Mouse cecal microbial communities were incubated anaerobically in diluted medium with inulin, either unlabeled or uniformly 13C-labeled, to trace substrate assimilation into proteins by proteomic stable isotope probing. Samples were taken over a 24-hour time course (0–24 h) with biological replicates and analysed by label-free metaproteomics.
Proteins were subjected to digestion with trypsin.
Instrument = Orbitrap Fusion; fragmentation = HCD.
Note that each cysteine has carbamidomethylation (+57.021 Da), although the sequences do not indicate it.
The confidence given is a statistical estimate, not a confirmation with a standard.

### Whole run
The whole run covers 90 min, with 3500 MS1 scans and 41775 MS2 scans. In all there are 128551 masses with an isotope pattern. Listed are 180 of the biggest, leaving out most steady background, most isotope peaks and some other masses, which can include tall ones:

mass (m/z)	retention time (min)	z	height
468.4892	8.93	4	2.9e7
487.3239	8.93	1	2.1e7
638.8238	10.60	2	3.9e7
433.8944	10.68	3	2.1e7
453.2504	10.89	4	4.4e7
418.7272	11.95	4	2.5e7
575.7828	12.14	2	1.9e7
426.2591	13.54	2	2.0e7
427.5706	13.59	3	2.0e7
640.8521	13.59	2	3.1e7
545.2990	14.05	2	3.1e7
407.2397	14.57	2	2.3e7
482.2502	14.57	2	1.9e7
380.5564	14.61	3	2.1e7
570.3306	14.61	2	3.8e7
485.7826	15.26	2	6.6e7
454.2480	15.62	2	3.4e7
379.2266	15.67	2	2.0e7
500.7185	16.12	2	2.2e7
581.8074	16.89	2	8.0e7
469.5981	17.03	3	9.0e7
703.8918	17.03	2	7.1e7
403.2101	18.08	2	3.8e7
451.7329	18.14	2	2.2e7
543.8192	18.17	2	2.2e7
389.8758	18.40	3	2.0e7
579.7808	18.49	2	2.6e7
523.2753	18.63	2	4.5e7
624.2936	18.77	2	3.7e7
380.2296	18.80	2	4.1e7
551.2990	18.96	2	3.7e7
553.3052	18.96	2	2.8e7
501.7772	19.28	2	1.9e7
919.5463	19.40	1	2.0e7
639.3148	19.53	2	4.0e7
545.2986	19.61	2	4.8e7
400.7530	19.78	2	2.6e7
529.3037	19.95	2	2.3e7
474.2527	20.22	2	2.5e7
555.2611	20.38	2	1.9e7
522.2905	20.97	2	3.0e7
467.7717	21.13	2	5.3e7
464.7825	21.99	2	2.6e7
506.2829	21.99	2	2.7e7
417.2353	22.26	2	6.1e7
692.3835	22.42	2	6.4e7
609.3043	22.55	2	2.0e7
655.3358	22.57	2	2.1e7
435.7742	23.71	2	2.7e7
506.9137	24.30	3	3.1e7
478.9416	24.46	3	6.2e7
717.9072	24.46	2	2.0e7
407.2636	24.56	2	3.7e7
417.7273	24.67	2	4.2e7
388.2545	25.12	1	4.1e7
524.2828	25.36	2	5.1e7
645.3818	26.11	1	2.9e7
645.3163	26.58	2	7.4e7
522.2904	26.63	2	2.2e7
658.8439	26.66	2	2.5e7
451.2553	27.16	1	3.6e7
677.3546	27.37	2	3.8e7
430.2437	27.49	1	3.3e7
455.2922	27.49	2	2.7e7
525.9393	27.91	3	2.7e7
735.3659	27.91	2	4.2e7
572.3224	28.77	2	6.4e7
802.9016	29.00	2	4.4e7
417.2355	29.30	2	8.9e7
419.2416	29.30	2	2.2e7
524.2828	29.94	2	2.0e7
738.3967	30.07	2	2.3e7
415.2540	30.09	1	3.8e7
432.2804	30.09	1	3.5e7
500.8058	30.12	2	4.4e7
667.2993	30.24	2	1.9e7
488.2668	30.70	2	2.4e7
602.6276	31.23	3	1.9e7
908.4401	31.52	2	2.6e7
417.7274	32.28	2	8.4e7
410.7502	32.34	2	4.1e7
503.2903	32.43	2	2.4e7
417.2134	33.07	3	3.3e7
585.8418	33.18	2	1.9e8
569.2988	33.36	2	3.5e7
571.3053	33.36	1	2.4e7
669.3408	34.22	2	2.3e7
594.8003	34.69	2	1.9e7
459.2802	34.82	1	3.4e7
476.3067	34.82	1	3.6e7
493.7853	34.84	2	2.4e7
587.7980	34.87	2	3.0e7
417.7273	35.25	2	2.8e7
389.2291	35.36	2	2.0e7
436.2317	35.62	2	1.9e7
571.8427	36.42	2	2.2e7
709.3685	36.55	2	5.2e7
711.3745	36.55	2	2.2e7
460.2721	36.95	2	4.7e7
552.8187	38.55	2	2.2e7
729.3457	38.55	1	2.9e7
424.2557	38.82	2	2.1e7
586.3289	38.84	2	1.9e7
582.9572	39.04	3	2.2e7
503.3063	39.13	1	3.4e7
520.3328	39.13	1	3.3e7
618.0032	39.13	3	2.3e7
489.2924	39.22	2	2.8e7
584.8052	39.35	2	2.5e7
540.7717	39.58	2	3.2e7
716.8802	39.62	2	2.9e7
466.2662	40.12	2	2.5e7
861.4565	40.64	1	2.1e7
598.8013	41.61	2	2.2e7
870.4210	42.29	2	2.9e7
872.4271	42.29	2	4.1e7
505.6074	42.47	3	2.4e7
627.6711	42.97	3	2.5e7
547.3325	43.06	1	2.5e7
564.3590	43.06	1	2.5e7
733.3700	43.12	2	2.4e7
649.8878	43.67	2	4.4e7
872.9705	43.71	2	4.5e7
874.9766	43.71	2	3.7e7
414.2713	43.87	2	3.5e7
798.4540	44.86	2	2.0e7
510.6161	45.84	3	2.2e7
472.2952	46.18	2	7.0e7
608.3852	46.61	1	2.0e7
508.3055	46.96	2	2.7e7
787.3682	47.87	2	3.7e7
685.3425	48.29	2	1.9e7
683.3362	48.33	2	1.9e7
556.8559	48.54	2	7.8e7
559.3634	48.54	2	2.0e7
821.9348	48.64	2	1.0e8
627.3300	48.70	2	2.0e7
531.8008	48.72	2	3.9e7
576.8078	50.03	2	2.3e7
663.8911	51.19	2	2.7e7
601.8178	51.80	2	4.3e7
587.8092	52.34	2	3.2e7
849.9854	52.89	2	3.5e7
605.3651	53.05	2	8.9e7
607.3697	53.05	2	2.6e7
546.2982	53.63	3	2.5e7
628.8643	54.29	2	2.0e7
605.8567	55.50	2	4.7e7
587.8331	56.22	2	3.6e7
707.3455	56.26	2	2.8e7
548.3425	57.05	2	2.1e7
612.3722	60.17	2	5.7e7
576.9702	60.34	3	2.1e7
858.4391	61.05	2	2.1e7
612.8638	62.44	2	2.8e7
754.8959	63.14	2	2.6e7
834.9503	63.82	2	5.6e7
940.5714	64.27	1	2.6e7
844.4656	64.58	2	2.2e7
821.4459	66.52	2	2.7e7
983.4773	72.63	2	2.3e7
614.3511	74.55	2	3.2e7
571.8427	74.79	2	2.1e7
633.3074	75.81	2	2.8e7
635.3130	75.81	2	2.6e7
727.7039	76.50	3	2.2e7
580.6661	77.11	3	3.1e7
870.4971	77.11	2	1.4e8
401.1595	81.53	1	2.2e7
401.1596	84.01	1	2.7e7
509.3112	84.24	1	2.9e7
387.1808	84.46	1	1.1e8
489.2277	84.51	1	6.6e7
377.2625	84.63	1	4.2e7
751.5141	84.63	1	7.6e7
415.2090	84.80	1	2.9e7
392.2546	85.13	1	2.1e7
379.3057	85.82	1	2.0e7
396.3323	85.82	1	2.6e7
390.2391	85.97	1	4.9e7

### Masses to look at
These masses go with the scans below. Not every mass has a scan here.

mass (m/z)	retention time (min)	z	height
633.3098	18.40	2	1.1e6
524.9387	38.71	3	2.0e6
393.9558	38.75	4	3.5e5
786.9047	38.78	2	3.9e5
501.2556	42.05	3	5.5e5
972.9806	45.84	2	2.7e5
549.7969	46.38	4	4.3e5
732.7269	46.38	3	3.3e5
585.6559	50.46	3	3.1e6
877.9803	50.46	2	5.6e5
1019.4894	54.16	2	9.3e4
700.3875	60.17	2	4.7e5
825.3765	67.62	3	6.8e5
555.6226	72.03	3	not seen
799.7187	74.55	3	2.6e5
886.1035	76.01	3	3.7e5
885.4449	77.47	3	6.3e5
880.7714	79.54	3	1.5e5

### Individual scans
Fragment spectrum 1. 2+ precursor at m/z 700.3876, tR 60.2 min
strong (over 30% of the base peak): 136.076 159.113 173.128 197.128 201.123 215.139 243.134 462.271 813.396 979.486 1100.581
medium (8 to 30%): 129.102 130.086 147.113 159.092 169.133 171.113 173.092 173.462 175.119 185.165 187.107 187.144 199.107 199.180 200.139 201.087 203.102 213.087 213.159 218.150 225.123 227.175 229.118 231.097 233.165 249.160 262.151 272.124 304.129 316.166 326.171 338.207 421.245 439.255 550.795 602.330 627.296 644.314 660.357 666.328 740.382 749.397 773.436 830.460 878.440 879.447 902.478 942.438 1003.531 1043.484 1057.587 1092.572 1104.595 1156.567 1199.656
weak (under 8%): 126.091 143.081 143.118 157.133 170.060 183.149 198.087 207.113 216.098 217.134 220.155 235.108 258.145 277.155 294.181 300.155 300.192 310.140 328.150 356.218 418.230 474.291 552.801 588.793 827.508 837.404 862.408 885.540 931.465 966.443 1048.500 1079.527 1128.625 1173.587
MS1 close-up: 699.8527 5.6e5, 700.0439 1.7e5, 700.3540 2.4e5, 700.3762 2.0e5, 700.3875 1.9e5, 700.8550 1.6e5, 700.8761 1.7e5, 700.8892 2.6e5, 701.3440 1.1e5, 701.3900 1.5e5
Fragment ions: y1-H2O (129.102); y1-NH3 (130.086); y1 (147.113); a2 (173.128); b2 (201.123); internal-ELG (300.155); b3 (300.192); internal-PTE-H2O (310.140); internal-PTE (328.150); y4 (474.291); y10^2+ (550.795); internal-PTELGE (627.296); y6 (660.357); y7 (773.436); y8 (902.478); y9 (1003.531); y10 (1100.581); y11 (1199.656)
Peptide call: SIVPTELGEIVDK (99%)
Another precursor seems to contribute: ELLTEFGM[Oxidation]PFAK (2+, m/z 699.85): y2 (218.150); b2 (243.134); b3 (356.218); y4 (462.271); y6 (666.328); y7 (813.396); y8 (942.438); y9 (1043.484); y10 (1156.567)

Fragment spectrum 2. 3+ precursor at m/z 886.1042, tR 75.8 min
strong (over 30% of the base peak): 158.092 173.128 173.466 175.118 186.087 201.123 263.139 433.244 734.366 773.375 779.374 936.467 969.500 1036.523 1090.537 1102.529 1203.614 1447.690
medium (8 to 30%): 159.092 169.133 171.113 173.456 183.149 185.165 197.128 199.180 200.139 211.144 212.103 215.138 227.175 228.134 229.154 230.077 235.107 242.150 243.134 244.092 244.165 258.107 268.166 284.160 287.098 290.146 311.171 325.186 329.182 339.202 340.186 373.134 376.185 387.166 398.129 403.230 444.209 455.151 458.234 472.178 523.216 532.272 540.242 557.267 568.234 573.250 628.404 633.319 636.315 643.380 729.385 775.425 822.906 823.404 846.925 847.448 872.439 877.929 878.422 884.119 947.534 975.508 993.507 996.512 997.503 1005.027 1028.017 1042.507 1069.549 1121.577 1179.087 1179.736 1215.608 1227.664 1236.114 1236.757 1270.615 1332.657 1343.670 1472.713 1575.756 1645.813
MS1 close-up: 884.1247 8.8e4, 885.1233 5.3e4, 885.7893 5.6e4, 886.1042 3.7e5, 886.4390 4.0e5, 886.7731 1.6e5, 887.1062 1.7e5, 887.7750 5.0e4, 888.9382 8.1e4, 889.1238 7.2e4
Fragment ions: a2 (158.092); y1 (175.118); b2 (186.087); internal-GAL (242.150); internal-AEG (258.107); internal-NDG (287.098); internal-VQT-H2O (311.171); internal-VQT (329.182); b4-NH3 (398.129); b5-NH3 (455.151); b5 (472.178); b6-NH3 (568.234); y5 (636.315); y6 (773.375); y15^2+ (822.906); y15^2+ iso1 (823.404); y7 (872.439); y16-H2O^2+ (877.929); y16-NH3^2+ (878.422); y17^2+ (936.467); y19-NH3^2+ (1028.017); y19^2+ (1036.523); y9 (1102.529); y21^2+ (1121.577); y22^2+ (1179.087); y10 (1215.608); y23^2+ (1236.114); y12 (1343.670); y13 (1472.713)
Peptide call: NANDGISLVQTAEGALTEVHSM[Oxidation]LNR (99%)

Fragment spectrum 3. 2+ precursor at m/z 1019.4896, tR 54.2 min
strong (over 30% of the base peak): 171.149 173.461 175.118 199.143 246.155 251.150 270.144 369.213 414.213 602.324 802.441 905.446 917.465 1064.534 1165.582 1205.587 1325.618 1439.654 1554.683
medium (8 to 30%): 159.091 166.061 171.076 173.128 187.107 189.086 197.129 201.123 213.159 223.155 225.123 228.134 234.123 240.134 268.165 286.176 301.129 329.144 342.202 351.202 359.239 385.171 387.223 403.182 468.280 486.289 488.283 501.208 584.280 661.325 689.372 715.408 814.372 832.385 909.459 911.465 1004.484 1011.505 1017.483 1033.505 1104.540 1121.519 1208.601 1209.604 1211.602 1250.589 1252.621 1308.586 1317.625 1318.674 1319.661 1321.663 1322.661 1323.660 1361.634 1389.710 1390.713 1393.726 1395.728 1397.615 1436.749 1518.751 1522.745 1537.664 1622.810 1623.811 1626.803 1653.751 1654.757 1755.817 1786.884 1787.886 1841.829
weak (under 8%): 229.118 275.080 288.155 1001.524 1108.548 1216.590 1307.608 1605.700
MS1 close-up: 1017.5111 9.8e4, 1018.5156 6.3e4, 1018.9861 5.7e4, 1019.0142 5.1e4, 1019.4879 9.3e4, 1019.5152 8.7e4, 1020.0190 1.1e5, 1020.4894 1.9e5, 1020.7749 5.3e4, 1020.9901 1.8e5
Fragment ions: y1 (175.118); b6-H2O (501.208); y6 (661.325); b9-H2O (814.372); b9 (832.385); y8 (905.446); y9 (1033.505); y10 (1104.540); y11 (1205.587); y12 (1318.674); y13 (1389.710); y13 iso1 (1390.713); y14 (1518.751)
Peptide call: GGGPSYEAITAQPFGSINDR selected as M+1 (90%)

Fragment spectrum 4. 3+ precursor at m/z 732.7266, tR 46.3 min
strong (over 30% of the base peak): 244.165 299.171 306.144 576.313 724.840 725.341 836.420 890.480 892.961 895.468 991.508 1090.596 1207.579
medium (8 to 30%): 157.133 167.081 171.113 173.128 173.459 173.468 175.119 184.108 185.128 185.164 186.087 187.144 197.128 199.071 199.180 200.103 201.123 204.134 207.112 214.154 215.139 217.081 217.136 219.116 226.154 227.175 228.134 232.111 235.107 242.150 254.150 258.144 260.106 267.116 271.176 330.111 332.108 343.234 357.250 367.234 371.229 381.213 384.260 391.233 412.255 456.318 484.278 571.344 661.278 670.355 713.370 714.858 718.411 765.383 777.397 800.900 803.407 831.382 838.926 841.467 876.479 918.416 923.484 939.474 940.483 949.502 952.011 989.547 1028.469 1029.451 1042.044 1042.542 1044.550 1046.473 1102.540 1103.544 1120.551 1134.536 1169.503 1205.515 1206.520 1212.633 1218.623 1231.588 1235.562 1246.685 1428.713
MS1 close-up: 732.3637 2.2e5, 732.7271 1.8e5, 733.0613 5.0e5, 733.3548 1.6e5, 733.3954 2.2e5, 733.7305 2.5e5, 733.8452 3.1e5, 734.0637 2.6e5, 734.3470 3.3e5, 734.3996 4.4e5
Fragment ions: b2 (171.113); y2 (204.134); a3 (271.176); b3 (299.171); internal-ELK (371.229); a4 (384.260); b4 (412.255); y5 (576.313); y6 (713.370); y12^2+ (714.858); y13^2+ (765.383); y14^2+ (800.900); y15^2+ (836.420); y7 (841.467); y16^2+ (892.961); y17^2+ (949.502); y19^2+ (1042.044); y19^2+ iso1 (1042.542); y10 (1212.633); y12 (1428.713)
Peptide call: IGQILAATSEEELKHPFQGK (99%)

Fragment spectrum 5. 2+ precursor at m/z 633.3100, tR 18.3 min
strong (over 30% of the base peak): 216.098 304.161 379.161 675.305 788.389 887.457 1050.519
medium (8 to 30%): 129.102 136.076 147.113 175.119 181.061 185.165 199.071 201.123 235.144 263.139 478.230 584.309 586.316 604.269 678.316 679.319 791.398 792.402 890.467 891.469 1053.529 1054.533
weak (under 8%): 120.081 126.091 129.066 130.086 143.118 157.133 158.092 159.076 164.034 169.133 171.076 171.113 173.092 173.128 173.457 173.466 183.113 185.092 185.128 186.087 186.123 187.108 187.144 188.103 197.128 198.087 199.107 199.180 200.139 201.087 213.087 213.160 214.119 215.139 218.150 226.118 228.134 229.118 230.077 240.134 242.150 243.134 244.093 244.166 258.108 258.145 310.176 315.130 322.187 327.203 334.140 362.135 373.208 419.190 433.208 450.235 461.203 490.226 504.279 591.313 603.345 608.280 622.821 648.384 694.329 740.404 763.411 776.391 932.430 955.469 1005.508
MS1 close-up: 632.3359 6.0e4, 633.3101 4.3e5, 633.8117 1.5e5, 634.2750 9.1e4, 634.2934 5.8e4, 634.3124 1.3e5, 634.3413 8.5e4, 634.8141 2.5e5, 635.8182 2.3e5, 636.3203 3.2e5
Fragment ions: imm(Y) (136.076); internal-IA-CO (157.133); y1-NH3 (158.092); y1 (175.119); internal-IA (185.128); internal-VI-CO (185.165); internal-AN (186.087); a2 (188.103); b2-H2O (198.087); b2-NH3 (199.071); internal-VI (213.160); b2 (216.098); internal-YV-CO (235.144); internal-YV (263.139); y2 (304.161); b3-NH3 (362.135); b3 (379.161); y3 (419.190); a4 (450.235); b4-NH3 (461.203); b4 (478.230); y4 (490.226); internal-QYVI (504.279); b5 (591.313); y5 (604.269); y6 (675.305); b7 (776.391); y7 (788.389); y8 (887.457); y9 (1050.519)
Peptide call: SQYVIANADER (99%)

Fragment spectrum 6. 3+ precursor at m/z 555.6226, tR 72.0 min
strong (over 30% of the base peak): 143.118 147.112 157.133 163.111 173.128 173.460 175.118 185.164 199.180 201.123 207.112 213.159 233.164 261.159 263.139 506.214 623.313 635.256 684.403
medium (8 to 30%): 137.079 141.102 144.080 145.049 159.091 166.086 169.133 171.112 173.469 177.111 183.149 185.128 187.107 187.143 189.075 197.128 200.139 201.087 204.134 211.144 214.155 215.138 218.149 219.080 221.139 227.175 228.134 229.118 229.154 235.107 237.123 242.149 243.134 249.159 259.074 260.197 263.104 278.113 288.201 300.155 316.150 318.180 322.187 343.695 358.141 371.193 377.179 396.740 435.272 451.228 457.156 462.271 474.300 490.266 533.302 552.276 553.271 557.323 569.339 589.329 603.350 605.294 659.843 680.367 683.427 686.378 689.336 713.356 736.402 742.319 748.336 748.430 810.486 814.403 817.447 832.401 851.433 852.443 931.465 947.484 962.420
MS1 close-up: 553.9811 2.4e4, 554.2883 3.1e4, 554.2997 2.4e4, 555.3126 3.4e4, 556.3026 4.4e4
Fragment ions: y1 (175.118); a2 (185.164); b2 (213.159); a4 (462.271); b4 (490.266); y4 (506.214); b5 (603.350); y5 (635.256); b6-H2O (684.403); y6 (748.336); b7 (817.447)
Peptide call: IVYNLVDVIEGNCR selected as M+1 (99%)

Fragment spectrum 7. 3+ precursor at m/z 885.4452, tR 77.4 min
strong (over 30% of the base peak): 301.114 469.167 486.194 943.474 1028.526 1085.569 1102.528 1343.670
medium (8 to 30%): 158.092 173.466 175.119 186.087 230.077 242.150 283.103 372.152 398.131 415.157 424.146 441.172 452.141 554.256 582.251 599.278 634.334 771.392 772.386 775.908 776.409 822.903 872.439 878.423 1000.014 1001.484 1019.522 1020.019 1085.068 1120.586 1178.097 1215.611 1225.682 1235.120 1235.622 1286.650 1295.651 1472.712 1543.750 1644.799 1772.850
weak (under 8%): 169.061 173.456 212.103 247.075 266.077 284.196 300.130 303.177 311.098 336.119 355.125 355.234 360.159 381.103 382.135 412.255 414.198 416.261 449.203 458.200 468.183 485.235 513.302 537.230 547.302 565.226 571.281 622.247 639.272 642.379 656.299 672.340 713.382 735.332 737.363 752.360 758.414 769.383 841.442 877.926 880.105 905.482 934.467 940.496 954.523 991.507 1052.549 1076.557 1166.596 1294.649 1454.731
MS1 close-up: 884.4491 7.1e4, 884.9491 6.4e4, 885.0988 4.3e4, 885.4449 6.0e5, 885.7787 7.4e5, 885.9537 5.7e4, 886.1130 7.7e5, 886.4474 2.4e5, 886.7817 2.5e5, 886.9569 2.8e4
Fragment ions: nothing assigned
Peptide call: unknown

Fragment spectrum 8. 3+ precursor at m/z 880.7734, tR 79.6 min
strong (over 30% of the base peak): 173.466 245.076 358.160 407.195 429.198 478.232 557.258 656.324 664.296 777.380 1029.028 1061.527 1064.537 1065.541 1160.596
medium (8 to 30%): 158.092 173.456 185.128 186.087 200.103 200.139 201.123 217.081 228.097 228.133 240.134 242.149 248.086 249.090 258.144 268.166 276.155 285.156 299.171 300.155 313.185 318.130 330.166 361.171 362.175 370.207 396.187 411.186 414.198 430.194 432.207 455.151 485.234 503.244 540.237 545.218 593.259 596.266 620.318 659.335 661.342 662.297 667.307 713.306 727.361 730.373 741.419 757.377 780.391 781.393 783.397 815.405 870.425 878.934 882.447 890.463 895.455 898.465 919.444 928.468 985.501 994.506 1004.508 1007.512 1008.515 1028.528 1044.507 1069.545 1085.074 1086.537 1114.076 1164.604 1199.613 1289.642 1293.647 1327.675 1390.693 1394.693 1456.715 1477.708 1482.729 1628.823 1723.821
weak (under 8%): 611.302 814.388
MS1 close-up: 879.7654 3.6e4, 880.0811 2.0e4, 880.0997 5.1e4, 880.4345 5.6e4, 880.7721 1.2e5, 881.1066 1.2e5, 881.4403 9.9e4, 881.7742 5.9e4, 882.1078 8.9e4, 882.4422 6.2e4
Against scan 2, this peptide measures about 15.99 Da lighter. Recurring here: that scan's b2. Moved by the same mass: scan 2's y5 to 620.318, y6 to 757.377, y9 to 1086.537, y10 to 1199.613, y12 to 1327.675.
Fragment ions: a2 (158.092); b2 (186.087); b5-NH3 (455.151); y5 (620.318); y6 (757.377); y16-NH3^2+ (870.425); y16^2+ (878.934); y17^2+ (928.468); y19^2+ (1028.528); y19^2+ iso1 (1029.028); y20^2+ (1085.074); y9 (1086.537); y10 (1199.613); y12 (1327.675); y13 (1456.715)
Peptide call: NANDGISLVQTAEGALTEVHSMLNR (90%)

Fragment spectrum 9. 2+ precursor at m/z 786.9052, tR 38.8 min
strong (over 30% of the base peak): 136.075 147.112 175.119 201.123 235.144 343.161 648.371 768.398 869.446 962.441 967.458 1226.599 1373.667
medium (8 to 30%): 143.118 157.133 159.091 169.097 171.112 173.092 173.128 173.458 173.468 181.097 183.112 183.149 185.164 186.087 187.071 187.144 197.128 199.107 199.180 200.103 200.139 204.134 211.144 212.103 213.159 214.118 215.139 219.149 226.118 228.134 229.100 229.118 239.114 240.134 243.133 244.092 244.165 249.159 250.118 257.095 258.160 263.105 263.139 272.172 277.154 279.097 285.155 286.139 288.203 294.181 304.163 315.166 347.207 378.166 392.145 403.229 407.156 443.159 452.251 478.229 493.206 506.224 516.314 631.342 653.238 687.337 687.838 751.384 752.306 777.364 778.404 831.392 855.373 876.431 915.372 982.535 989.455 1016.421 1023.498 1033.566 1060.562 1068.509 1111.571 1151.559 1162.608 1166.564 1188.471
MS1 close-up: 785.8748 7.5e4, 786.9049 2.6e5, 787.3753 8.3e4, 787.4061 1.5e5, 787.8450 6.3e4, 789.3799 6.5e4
Fragment ions: y1 (175.119); b2-NH3 (183.112); b2 (200.139); y2 (304.163); b3 (347.207); internal-FDE (392.145); y3 (403.229); y4 (516.314); y5 (631.342); y11^2+ (687.337); y11^2+ iso1 (687.838); y12^2+ (751.384); y6 (768.398); y7 (869.446); y8 (982.535); y9 (1111.571); y10 (1226.599); y11 (1373.667)
Peptide call: AKFDELTHDLVER (99%)

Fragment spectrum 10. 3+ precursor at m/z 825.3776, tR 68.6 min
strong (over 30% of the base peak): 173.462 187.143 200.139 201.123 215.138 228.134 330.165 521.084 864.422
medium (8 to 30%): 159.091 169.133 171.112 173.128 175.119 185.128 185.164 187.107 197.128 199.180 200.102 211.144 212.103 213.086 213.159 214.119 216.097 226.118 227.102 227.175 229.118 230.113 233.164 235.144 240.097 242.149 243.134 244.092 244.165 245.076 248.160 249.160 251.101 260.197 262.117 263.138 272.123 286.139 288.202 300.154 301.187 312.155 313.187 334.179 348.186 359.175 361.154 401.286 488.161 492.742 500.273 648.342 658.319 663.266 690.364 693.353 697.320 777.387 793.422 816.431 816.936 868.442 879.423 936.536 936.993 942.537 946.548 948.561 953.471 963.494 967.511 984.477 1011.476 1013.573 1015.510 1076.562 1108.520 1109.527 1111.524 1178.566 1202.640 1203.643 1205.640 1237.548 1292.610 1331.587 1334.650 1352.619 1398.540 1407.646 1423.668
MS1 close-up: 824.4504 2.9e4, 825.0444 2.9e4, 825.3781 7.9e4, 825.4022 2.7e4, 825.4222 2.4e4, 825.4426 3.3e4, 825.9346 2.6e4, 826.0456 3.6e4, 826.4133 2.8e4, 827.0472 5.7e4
Fragment ions: a2 (173.128); b2 (201.123); y4-H2O^2+ (214.119); y2 (244.165); y3-H2O (313.187); b3 (361.154); b6 (663.266); y6 (693.353); y10 (1109.527); y12 (1352.619)
Peptide call: SLCAACVYPVNEGMEVFTNSPK selected as M+1 (60%)

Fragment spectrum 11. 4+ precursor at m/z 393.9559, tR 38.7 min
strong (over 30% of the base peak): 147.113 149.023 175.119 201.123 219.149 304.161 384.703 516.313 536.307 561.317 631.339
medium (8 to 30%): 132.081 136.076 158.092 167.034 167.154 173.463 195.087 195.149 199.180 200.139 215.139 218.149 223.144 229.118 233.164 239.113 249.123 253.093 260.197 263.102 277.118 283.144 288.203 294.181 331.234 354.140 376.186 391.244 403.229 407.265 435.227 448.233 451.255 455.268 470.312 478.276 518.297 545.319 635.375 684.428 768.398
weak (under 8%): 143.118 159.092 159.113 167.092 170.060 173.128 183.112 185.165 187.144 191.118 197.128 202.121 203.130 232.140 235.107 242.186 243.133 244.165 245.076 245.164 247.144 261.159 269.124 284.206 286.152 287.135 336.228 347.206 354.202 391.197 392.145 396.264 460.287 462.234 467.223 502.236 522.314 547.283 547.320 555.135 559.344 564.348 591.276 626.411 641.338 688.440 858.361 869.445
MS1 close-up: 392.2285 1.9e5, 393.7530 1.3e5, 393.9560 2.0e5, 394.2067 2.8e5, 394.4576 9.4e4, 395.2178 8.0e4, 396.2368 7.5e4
Same neutral mass as scan 9, in a different charge state and at about the same time. Recurring here: that scan's b3, y1, y2, y3, y4, y5, y6 and y7.
Fragment ions: y1-NH3 (158.092); y1 (175.119); b2-NH3 (183.112); b2 (200.139); y3^2+ (202.121); y2-H2O (286.152); y2-NH3 (287.135); y2 (304.161); b3 (347.206); internal-THD (354.140); y6-NH3^2+ (376.186); y6^2+ (384.703); internal-KFD (391.197); internal-FDE (392.145); y3 (403.229); y7^2+ (435.227); b4 (462.234); internal-LTHD (467.223); y4 (516.313); y9-H2O^2+ (547.283); b5 (591.276); y5 (631.339); y6 (768.398); y7 (869.445)
Peptide call: AKFDELTHDLVER (99%)

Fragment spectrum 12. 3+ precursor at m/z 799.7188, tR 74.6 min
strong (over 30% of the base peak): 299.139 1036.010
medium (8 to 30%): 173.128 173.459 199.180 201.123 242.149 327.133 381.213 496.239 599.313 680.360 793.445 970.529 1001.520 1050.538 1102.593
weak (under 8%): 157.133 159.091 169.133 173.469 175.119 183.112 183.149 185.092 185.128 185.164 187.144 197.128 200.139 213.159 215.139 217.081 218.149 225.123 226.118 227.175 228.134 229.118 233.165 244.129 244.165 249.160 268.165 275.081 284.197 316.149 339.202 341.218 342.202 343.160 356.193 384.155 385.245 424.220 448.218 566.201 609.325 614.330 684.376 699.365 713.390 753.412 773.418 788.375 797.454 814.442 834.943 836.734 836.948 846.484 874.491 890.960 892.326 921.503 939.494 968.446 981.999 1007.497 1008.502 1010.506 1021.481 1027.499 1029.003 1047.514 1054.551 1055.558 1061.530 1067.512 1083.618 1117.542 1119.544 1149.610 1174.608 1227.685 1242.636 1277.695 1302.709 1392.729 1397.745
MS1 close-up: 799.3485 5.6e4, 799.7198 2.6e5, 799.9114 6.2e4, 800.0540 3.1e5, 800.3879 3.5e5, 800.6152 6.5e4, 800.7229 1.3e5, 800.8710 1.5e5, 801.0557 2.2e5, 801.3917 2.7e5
Fragment ions: internal-LA-CO (157.133); internal-LA (185.128); y2-H2O (200.139); y2-NH3 (201.123); y2 (218.149); internal-ID (229.118); internal-QL (242.149); internal-DK (244.129); internal-GGC (275.081); a2 (299.139); b2 (327.133); y3 (381.213); b3 (384.155); y4 (496.239); y5 (609.325); y6 (680.360); y13^2+ (753.412); y7 (793.445); y14^2+ (834.943); b7 (892.326); y8 (921.503); y17^2+ (1007.497); y18-NH3^2+ (1027.499); y18^2+ (1036.010); y9 (1050.538); y19^2+ (1117.542); y10 (1149.610); y12 (1392.729)
Peptide call: YYGGCQYIDKVEQLAIDYAK (99%)

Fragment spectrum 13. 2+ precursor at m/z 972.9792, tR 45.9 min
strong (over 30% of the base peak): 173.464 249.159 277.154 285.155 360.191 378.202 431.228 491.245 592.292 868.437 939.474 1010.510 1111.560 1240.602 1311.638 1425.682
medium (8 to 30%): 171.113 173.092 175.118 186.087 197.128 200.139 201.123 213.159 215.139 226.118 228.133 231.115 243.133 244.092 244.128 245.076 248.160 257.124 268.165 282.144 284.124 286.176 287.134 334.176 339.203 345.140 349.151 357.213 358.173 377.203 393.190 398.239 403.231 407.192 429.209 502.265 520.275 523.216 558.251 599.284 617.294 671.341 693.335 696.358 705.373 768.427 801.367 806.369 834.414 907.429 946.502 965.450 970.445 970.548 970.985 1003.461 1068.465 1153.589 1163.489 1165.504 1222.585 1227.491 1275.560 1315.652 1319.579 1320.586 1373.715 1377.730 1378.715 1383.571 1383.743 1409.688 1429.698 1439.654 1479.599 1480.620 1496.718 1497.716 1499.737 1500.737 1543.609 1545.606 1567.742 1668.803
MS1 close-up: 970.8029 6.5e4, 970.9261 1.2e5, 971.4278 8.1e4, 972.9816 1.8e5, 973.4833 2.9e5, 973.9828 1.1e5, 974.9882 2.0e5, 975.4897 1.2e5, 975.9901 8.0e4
Fragment ions: internal-TA (173.092); internal-AN (186.087); internal-LT-H2O (197.128); internal-LT (215.139); internal-TAA-H2O (226.118); internal-NE (244.092); internal-TAA (244.128); y2 (248.160); a2 (249.159); internal-AAN (257.124); internal-LTA-H2O (268.165); b2 (277.154); internal-LTA (286.176); internal-TNE (345.140); internal-LTAA (357.213); internal-TAAN (358.173); b3-H2O (360.191); y3 (377.203); b3 (378.202); internal-TAAY (407.192); b4-H2O (431.228); y4 (491.245); b5-H2O (502.265); b5 (520.275); y5 (592.292); b6-NH3 (617.294); y6 (705.373); y7 (868.437); y8 (939.474); y9 (1010.510); y10 (1111.560); y12 (1311.638); y13 (1425.682); y14 (1496.718); y14 iso1 (1497.716); y15 (1567.742); y16 (1668.803)
Peptide call: YLTAANAETAAYITNETK (99%)

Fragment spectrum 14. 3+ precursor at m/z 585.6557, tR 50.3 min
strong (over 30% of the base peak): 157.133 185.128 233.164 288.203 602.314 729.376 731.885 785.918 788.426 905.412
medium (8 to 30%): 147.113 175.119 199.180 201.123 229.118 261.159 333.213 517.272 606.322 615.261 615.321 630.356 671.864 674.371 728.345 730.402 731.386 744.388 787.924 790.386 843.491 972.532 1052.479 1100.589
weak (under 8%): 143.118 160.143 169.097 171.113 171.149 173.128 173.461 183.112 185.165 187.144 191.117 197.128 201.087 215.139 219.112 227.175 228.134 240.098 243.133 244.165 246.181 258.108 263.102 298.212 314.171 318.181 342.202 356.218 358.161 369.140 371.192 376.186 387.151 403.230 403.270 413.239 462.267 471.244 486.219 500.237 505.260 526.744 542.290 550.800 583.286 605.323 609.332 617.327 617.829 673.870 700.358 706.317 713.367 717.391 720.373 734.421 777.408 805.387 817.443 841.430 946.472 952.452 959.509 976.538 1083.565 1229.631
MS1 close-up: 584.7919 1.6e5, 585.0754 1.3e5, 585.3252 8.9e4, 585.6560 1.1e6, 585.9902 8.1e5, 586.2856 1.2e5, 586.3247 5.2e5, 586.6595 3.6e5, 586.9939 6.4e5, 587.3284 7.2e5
Fragment ions: y1 (147.113); a2 (157.133); b2 (185.128); y2 (246.181); b3 (298.212); y3 (333.213); internal-LID (342.202); internal-DLE (358.161); internal-EQE-H2O (369.140); internal-LEQ (371.192); internal-EQE (387.151); b4 (413.239); internal-IDLE (471.244); internal-DLEQ (486.219); internal-LEQE (500.237); y5 (505.260); y10-NH3^2+ (542.290); y10^2+ (550.800); y6 (602.314); y11-H2O^2+ (606.322); y11^2+ (615.321); y12^2+ (671.864); y13-H2O^2+ (720.373); y13^2+ (729.376); y7 (730.402); y14-NH3^2+ (777.408); y14^2+ (785.918); y8 (843.491); y9 (972.532); y10-NH3 (1083.565); y10 (1100.589); y11 (1229.631)
Peptide call: ALIDLEQEIKPGDSVK (99%)

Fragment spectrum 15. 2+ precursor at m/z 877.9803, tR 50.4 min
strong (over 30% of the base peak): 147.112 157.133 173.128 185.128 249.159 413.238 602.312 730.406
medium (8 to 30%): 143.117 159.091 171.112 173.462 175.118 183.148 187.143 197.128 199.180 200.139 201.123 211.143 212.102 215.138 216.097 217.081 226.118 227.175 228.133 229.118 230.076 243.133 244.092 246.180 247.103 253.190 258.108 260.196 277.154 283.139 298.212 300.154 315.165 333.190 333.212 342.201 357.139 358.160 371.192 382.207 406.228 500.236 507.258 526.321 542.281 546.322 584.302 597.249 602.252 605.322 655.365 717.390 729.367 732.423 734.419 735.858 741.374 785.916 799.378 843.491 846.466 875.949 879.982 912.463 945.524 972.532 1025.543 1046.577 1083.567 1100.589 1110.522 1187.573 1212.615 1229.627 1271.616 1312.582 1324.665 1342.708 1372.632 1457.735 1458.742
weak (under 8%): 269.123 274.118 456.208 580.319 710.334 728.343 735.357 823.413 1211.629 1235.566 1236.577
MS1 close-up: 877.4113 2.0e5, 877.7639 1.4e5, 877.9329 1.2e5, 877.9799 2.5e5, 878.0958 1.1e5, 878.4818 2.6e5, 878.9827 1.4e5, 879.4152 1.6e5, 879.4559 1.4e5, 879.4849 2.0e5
The same neutral mass as scan 14, in a different charge state and at about the same time. The peaks in common include that scan's y6, y7, y8, y9, y10, y11, y13^2+ and y14^2+.
Fragment ions: y1 (147.112); a2 (157.133); b2 (185.128); internal-LI-CO (199.180); internal-ID-CO (201.123); internal-LE-CO (215.138); internal-LI (227.175); internal-ID (229.118); internal-LE (243.133); y2 (246.180); internal-EQ (258.108); b3 (298.212); y3 (333.212); internal-LID (342.201); internal-PGDS (357.139); internal-DLE (358.160); internal-LEQ (371.192); b4 (413.238); internal-PGDSV (456.208); internal-LEQE (500.236); b5 (526.321); y10-NH3^2+ (542.281); y6-H2O (584.302); y6 (602.312); b6 (655.365); y13^2+ (729.367); y7 (730.406); y14^2+ (785.916); y8 (843.491); b8 (912.463); y9 (972.532); b9 (1025.543); y10-NH3 (1083.567); y10 (1100.589); y11-H2O (1211.629); y11-NH3 (1212.615); y11 (1229.627); y12 (1342.708); y13 (1457.735); y13 iso1 (1458.742)
Peptide call: ALIDLEQEIKPGDSVK (99%)

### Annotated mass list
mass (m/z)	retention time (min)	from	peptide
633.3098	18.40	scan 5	SQYVIANADER
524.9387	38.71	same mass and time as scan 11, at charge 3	AKFDELTHDLVER
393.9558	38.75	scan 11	AKFDELTHDLVER
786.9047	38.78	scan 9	AKFDELTHDLVER
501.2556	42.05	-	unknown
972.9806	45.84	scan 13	YLTAANAETAAYITNETK
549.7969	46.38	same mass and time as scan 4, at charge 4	IGQILAATSEEELKHPFQGK
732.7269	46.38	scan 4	IGQILAATSEEELKHPFQGK
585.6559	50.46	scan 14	ALIDLEQEIKPGDSVK
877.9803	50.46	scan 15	ALIDLEQEIKPGDSVK
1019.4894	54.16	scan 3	GGGPSYEAITAQPFGSINDR selected as M+1
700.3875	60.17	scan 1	SIVPTELGEIVDK
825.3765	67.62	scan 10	SLCAACVYPVNEGMEVFTNSPK selected as M+1 (uncertain)
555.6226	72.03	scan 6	IVYNLVDVIEGNCR selected as M+1
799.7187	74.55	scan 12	YYGGCQYIDKVEQLAIDYAK
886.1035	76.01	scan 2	NANDGISLVQTAEGALTEVHSM[Oxidation]LNR
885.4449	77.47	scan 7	unknown
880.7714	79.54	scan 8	NANDGISLVQTAEGALTEVHSMLNR